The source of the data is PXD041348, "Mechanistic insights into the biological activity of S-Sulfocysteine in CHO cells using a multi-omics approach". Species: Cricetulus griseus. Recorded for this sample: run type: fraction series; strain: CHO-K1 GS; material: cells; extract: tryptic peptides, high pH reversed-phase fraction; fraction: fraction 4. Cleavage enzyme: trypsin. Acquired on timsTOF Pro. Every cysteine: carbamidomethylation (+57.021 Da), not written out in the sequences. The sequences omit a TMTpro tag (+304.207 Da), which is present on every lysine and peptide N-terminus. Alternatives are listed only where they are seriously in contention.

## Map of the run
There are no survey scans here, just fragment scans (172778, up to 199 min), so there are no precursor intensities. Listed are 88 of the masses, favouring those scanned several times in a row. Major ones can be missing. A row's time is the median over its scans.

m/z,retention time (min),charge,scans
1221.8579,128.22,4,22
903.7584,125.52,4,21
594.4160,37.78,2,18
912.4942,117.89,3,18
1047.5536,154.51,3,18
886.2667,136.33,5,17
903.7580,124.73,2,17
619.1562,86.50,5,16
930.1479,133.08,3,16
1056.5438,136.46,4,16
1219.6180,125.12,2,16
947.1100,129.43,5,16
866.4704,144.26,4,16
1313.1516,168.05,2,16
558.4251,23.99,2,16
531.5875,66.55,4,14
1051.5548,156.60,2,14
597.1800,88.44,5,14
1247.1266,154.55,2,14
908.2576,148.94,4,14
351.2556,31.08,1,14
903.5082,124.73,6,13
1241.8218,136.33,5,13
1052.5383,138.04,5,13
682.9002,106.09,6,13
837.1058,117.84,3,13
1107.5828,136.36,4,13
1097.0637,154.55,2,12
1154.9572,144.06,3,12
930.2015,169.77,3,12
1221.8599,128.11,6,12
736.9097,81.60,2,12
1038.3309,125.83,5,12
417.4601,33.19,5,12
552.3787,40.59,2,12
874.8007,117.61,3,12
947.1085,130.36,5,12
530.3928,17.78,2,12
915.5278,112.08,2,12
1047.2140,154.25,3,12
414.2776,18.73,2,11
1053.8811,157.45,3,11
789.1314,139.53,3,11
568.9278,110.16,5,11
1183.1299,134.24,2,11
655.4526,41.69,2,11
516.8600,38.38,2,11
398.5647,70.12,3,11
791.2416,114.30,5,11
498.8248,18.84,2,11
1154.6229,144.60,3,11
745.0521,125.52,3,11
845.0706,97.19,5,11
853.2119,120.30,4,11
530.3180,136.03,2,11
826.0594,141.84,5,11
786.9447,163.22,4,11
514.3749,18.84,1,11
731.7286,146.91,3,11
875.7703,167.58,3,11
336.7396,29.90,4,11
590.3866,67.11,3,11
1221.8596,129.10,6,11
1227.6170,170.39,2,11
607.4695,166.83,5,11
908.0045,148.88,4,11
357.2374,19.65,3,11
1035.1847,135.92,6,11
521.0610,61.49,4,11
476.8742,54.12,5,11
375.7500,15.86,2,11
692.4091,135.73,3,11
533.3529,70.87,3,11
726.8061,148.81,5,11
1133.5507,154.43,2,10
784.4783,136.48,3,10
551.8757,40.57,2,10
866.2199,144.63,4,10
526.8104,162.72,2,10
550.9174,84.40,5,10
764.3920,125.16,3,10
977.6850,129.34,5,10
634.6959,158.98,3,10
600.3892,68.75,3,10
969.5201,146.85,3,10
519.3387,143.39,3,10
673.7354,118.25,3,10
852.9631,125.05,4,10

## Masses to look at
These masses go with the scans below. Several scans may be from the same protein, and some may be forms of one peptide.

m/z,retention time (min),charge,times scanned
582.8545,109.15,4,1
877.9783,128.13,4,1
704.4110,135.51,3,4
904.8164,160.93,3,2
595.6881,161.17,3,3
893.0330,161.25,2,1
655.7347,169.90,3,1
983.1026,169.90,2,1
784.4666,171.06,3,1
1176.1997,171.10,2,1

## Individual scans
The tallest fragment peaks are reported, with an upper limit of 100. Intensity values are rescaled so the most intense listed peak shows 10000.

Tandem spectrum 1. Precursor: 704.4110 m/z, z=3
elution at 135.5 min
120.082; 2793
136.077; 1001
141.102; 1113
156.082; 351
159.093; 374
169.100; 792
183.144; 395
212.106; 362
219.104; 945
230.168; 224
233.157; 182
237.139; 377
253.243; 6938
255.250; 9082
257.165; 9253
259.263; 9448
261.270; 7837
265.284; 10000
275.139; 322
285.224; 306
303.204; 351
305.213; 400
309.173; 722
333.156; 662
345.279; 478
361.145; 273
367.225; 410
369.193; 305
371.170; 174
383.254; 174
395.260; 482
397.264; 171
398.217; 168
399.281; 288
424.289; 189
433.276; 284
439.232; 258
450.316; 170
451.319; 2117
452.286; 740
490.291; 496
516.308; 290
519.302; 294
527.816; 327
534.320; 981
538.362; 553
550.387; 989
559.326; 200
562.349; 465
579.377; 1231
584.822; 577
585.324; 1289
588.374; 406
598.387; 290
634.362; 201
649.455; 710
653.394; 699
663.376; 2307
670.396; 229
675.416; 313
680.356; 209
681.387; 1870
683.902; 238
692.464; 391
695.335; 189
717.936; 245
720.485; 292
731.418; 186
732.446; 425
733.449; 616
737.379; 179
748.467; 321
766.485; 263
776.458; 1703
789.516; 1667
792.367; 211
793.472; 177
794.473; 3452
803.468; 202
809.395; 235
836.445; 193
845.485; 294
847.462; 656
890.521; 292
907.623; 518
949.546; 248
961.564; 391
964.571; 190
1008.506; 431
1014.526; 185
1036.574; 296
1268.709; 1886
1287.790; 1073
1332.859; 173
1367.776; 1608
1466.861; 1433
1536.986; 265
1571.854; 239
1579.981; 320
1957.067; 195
Ions assigned:
ion	m/z
y(1)	451.319
y(2)	579.377
y(3)	692.464
y(4)	789.516
y(4)(2+)	395.260
y(5)	949.546
y(6)	1036.574
b(1)	433.276
b(2)	534.320
b(3)	681.387
b(4)	794.473
y(2)-NH3	562.349
b(2)-H2O	516.308
b(3)-H2O	663.376
b(4)-H2O	776.458
a(3)	653.394
imm. F	120.082
cleaved tag	305.213
Peptide call: QTFLPALSCPLQK
Confidence: 99%
From: Exportin-T (Xpot, G3H9J8)

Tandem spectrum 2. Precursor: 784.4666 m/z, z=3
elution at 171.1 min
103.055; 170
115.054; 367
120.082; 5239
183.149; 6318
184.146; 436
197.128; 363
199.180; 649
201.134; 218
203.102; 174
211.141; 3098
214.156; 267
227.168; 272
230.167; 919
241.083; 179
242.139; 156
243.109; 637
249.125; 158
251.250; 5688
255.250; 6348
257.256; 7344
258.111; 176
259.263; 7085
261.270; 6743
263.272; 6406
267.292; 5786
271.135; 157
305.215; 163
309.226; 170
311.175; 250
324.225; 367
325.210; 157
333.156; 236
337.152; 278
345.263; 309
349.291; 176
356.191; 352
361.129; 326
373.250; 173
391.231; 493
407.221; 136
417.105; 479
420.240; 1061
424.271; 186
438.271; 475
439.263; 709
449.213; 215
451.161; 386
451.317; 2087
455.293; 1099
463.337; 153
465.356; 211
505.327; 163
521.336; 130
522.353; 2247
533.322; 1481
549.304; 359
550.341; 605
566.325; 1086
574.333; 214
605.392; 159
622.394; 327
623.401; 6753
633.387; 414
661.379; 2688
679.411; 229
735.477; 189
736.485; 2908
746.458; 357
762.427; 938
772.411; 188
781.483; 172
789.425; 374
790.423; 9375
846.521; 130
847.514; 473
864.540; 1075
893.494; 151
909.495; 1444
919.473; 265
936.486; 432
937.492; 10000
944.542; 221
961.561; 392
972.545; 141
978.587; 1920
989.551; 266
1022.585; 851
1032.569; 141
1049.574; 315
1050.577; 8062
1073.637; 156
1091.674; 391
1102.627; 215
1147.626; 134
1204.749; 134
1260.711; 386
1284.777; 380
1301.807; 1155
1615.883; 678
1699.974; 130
Ions assigned:
ion	m/z
y(1)	451.317
y(2)	522.353
y(3)	623.401
y(4)	736.485
y(5)	864.540
y(6)	978.587
y(7)	1091.674
y(8)	1204.749
y(9)	1301.807
y(11)(2+)	781.483
b(1)	420.240
b(2)	533.322
b(3)	661.379
b(4)	790.423
b(5)	937.492
b(6)	1050.577
b(7)	1147.626
b(8)	1260.711
b(11)	1615.883
y(3)-H2O	605.392
y(5)-NH3	847.514
y(6)-NH3	961.561
y(9)-NH3	1284.777
b(4)-H2O	772.411
b(5)-H2O	919.473
b(6)-H2O	1032.569
a(2)	505.327
a(3)	633.387
a(4)	762.427
a(5)	909.495
a(6)	1022.585
internal IP-CO	183.149
internal IP	211.141
internal NQ	243.109
internal IPL	324.225
internal INQ	356.191
internal PLIN	438.271
internal PLINQ	566.325
internal PLINQI	679.411
imm. F	120.082
cleaved tag	305.215
Peptide call: DLQEFIPLINQITAK
Confidence: 99%
From: Exportin-T (Xpot, G3H9J8)

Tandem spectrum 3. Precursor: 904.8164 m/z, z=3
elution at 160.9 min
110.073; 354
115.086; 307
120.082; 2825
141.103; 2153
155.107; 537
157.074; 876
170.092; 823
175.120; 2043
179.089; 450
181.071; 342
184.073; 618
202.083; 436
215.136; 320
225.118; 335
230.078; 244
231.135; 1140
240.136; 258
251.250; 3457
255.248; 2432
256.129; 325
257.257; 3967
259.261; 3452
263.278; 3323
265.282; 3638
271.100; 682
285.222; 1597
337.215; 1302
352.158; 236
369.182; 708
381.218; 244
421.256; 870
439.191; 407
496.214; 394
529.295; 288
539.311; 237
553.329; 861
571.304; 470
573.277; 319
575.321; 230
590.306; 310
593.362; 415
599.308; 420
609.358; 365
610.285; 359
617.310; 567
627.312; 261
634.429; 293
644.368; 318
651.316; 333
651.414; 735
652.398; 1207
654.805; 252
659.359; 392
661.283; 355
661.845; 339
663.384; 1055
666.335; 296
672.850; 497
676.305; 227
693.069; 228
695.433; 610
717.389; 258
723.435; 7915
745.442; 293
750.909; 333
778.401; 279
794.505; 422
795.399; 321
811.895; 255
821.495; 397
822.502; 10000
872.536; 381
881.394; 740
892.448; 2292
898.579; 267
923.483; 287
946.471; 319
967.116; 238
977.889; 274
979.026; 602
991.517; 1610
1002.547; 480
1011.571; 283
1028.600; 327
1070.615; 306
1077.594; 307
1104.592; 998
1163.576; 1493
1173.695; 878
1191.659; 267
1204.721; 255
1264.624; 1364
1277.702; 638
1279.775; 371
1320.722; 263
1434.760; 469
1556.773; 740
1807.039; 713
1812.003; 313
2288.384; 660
Ions assigned:
ion	m/z
y(1)	175.120
y(3)	421.256
y(5)	663.384
y(6)	778.401
y(7)	892.448
y(8)	991.517
y(9)	1104.592
y(10)	1264.624
y(12)	1434.760
b(2)	553.329
b(3)	652.398
b(4)	723.435
b(5)	822.502
b(9)	1191.659
a(5)	794.505
internal PAS	256.129
imm. F	120.082
Peptide call: TFVAVPASNSGLCIVNDELFVR
Confidence: 99%
From: Nuclear RNA export factor 1 (H671_3g9643, G3II27)

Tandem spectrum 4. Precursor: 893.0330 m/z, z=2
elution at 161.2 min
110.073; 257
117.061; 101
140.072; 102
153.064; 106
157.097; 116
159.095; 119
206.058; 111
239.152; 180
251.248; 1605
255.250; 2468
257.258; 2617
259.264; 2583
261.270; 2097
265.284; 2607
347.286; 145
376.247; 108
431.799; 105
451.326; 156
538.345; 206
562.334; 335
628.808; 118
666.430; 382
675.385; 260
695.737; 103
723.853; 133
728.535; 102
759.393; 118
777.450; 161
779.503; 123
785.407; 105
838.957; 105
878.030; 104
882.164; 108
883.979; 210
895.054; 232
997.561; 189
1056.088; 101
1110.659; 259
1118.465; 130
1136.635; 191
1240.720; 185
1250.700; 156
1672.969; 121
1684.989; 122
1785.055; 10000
Ions assigned:
ion	m/z
y(1)	451.326
y(2)	538.345
y(4)	779.503
y(6)	997.561
y(7)	1110.659
b(1)	376.247
b(2)	562.334
imm. W	159.095
Peptide call: AWLLSMIQSK
Confidence: 90%
From: Nuclear RNA export factor 1 (H671_3g9643, G3II27)

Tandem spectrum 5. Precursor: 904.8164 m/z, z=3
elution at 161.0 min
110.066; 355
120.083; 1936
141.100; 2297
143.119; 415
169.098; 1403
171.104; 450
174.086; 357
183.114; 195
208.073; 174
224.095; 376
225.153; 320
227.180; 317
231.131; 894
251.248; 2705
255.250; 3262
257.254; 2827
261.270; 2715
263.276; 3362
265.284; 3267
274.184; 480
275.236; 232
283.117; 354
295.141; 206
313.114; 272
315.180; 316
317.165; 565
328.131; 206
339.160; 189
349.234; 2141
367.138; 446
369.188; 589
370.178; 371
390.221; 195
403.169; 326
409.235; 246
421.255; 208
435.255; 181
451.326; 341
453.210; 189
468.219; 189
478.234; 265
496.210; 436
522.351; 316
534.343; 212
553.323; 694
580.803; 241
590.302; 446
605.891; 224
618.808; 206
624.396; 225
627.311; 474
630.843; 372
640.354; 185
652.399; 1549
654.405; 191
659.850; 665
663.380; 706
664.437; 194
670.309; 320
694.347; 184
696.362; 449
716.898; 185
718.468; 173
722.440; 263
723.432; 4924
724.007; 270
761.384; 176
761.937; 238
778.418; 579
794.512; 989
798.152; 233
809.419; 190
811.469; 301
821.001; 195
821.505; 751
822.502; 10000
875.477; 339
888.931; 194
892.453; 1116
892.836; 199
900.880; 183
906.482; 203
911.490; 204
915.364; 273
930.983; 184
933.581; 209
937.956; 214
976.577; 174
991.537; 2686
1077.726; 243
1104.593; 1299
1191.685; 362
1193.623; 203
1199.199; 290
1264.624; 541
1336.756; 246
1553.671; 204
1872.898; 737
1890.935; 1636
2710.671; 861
The same precursor as scan 3 and at about the same time. The peaks in common include that scan's b(9), y(3), y(5), y(6), y(7), y(8), y(9) and y(10).
Ions assigned:
ion	m/z
y(2)	274.184
y(3)	421.255
y(4)	534.343
y(5)	663.380
y(6)	778.418
y(7)	892.453
y(8)	991.537
y(9)	1104.593
y(10)	1264.624
y(13)(2+)	761.384
y(17)	1890.935
b(2)	553.323
b(3)	652.399
b(4)	723.432
b(5)	822.502
b(9)	1191.685
y(14)-H2O(2+)	809.419
y(16)-NH3(2+)	888.931
y(17)-H2O	1872.898
a(3)	624.396
a(5)	794.512
imm. F	120.083
Peptide call: TFVAVPASNSGLCIVNDELFVR
Confidence: 99%
From: Nuclear RNA export factor 1 (H671_3g9643, G3II27)

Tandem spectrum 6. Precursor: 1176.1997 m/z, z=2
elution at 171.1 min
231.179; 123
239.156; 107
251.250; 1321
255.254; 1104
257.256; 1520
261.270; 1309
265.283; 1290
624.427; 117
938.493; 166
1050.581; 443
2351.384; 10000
Ions assigned:
ion	m/z
b(6)	1050.581
p	2351.384
Peptide call: DLQEFIPLINQITAK
Confidence: 60%
From: Exportin-T (Xpot, G3H9J8), if the peptide is right

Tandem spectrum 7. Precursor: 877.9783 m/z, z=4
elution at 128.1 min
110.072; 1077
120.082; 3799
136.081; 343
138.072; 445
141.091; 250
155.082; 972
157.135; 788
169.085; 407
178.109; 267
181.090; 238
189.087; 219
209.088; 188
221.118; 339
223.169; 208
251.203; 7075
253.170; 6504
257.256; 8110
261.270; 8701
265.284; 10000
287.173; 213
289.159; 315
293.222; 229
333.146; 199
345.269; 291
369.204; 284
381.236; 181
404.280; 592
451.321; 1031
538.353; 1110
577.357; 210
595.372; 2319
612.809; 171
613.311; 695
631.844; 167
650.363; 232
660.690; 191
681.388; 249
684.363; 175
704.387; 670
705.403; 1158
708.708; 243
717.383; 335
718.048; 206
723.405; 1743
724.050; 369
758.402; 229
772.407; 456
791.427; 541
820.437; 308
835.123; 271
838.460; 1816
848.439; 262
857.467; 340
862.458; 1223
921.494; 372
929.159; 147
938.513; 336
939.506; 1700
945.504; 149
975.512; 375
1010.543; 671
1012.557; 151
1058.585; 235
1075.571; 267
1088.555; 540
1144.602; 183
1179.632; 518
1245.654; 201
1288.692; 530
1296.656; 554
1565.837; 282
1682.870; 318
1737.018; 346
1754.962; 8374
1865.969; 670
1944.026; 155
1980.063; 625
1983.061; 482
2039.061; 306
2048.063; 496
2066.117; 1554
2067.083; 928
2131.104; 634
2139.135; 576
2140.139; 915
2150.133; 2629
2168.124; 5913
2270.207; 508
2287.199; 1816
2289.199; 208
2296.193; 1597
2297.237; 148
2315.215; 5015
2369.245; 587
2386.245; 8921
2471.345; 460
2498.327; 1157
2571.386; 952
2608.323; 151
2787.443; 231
Ions assigned:
ion	m/z
y(1)	451.321
y(2)	538.353
y(3)	595.372
y(5)	838.460
y(6)	939.506
y(7)	1010.543
y(16)	1944.026
b(1)	404.280
b(4)	704.387
b(5)	791.427
b(6)	862.458
b(8)	1088.555
b(9)(2+)	613.311
b(10)	1296.656
b(12)	1565.837
b(16)	1980.063
b(16)(3+)	660.690
b(17)	2067.083
b(18)	2168.124
b(19)	2315.215
b(19)(3+)	772.407
b(20)	2386.245
b(22)(3+)	857.467
y(3)-H2O	577.357
y(5)-H2O	820.437
y(6)-H2O	921.494
y(24)-H2O	2787.443
b(18)-H2O	2150.133
b(18)-H2O(2+)	1075.571
b(20)-NH3	2369.245
a(18)	2140.139
imm. H	110.072
imm. F	120.082
Peptide call: VANDSAPEHALRPGFLSTFALATDQGSK
Confidence: 90%
From: Ragulator complex protein LAMTOR3 (Lamtor3, A0A8C2M4Y5)

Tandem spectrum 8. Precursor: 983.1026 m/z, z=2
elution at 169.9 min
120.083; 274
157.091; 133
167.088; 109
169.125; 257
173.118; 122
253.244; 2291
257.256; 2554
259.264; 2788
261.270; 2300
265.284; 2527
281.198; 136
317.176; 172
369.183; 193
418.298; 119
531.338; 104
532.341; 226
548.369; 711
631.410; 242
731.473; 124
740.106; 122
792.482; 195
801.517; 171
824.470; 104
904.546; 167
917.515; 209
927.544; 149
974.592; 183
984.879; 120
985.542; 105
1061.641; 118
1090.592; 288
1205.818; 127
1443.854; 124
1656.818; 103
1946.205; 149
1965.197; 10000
Ions assigned:
ion	m/z
y(2)	548.369
y(5)	904.546
b(1)	418.298
b(2)	532.341
b(3)	631.410
b(5)	801.517
p-NH3(2+)	974.592
p	1965.197
imm. F	120.083
Peptide call: LNVVAFLNELPK
Confidence: 90%
From: Nuclear RNA export factor 1 (H671_3g9643, G3II27)

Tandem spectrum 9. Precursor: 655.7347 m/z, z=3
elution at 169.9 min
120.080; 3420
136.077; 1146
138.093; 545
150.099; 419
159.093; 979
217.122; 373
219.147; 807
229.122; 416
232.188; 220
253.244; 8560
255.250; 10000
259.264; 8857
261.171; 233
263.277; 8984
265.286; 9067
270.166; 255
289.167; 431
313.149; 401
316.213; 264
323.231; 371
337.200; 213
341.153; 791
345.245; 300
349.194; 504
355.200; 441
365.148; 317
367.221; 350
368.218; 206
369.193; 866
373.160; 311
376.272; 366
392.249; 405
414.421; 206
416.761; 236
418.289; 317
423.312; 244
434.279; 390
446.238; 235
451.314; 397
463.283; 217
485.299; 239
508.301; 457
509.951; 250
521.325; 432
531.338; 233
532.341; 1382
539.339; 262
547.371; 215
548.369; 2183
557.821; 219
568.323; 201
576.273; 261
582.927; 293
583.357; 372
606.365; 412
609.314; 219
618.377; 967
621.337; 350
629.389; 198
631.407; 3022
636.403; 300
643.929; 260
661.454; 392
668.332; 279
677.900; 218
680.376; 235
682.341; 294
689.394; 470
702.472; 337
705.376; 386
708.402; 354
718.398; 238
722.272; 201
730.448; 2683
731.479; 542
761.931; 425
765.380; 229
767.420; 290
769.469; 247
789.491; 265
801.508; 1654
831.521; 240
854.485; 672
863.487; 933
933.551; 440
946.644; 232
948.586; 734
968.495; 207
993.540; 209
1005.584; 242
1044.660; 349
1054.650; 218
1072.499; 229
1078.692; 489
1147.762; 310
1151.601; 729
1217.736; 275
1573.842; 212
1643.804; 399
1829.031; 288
The same neutral mass as scan 8, at another charge and at about the same time. The peaks in common include that scan's b(2), b(3), b(5) and y(2).
Ions assigned:
ion	m/z
y(1)	451.314
y(2)	548.369
y(3)	661.454
y(8)(2+)	618.377
b(2)	532.341
b(3)	631.407
b(5)	801.508
b(6)	948.586
y(2)-NH3	531.338
y(8)-H2O	1217.736
b(7)-NH3	1044.660
imm. F	120.080
Peptide call: LNVVAFLNELPK
Confidence: 99%
From: Nuclear RNA export factor 1 (H671_3g9643, G3II27)

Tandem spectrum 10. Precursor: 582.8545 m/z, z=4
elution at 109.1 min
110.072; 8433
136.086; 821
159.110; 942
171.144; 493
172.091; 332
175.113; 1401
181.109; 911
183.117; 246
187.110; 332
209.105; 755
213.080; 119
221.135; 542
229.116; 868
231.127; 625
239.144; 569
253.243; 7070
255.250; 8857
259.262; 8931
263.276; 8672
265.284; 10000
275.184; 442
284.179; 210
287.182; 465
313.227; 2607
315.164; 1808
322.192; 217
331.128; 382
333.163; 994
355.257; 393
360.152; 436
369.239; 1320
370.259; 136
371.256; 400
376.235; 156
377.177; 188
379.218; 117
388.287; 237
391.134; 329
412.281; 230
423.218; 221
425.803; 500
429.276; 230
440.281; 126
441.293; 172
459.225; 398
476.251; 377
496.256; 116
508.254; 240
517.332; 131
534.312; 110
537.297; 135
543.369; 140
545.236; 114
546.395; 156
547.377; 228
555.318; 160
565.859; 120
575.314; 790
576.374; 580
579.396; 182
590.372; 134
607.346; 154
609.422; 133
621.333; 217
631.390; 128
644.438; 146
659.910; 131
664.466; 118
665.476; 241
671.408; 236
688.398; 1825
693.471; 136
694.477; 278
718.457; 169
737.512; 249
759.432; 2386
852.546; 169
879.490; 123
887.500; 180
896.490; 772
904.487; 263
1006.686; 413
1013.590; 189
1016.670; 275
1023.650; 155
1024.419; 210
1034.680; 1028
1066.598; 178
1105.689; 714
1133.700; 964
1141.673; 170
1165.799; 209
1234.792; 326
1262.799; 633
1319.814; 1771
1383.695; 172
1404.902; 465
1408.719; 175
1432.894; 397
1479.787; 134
Ions assigned:
ion	m/z
y(3)	377.177
y(4)	476.251
y(5)	575.314
y(6)	688.398
y(7)	759.432
y(8)	896.490
y(10)	1066.598
b(1)	737.512
b(2)(2+)	425.803
b(4)	1034.680
b(6)	1262.799
b(7)	1319.814
b(8)	1432.894
y(3)-NH3	360.152
y(4)-NH3	459.225
b(4)-H2O	1016.670
a(4)	1006.686
a(6)	1234.792
a(8)	1404.902
imm. H	110.072
Peptide call: KLPSVEGLHAIVVSDR
Confidence: 99%
From: Ragulator complex protein LAMTOR3 (Lamtor3, A0A8C2M4Y5)

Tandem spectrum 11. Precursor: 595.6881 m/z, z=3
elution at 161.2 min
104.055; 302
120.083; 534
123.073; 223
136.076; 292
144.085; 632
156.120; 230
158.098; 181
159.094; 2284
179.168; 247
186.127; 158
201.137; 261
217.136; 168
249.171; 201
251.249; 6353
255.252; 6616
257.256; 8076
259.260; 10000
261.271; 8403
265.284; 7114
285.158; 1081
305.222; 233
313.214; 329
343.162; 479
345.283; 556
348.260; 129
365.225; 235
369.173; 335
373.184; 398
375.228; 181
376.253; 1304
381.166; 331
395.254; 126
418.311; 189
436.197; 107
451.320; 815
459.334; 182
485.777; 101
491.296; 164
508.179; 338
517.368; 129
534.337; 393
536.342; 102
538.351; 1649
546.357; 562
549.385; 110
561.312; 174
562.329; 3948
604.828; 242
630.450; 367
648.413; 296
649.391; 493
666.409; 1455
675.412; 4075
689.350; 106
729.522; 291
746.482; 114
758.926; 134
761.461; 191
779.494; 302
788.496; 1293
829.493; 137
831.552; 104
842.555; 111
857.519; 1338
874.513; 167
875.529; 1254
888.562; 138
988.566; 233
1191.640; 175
Same neutral mass as scan 4, at another charge and at about the same time. Shared peaks include scan 4's b(1), b(2), y(1), y(2) and y(4).
Ions assigned:
ion	m/z
y(1)	451.320
y(2)	538.351
y(3)	666.409
y(4)	779.494
b(1)	376.253
b(2)	562.329
b(3)	675.412
b(4)	788.496
b(5)	875.529
b(5)-H2O	857.519
b(6)-H2O	988.566
a(1)	348.260
a(2)	534.337
imm. M	104.055
imm. W	159.094
Peptide call: AWLLSMIQSK
Confidence: 99%
From: Nuclear RNA export factor 1 (H671_3g9643, G3II27)

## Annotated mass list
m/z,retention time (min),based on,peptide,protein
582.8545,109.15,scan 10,KLPSVEGLHAIVVSDR,Lamtor3
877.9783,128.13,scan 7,VANDSAPEHALRPGFLSTFALATDQGSK,Lamtor3
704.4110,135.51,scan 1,QTFLPALSCPLQK,Xpot
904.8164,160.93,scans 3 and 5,TFVAVPASNSGLCIVNDELFVR,Nuclear RNA export factor 1 (G3II27)
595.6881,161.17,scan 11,AWLLSMIQSK,Nuclear RNA export factor 1 (G3II27)
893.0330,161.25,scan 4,AWLLSMIQSK,Nuclear RNA export factor 1 (G3II27)
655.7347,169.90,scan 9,LNVVAFLNELPK,Nuclear RNA export factor 1 (G3II27)
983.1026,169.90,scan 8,LNVVAFLNELPK,Nuclear RNA export factor 1 (G3II27)
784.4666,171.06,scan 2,DLQEFIPLINQITAK,Xpot
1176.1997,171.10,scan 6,DLQEFIPLINQITAK (uncertain),"Xpot, if the peptide is right"

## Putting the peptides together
- Scans 1 and 2: 2 peptides of Exportin-T (Xpot, G3H9J8). These scans cover residues 685-697 and 738-752 of its 962 residues. Scan 6 may belong here too.
- Scans 3, 4, 5, 8, 9 and 11: 3 peptides of Nuclear RNA export factor 1 (H671_3g9643, G3II27). These scans cover residues 135-144, 462-473 and 518-539 of its 621 residues.
- Scans 7 and 10: 2 peptides of Ragulator complex protein LAMTOR3 (Lamtor3, A0A8C2M4Y5). These scans cover residues 12-27 and 35-62 of its 124 residues.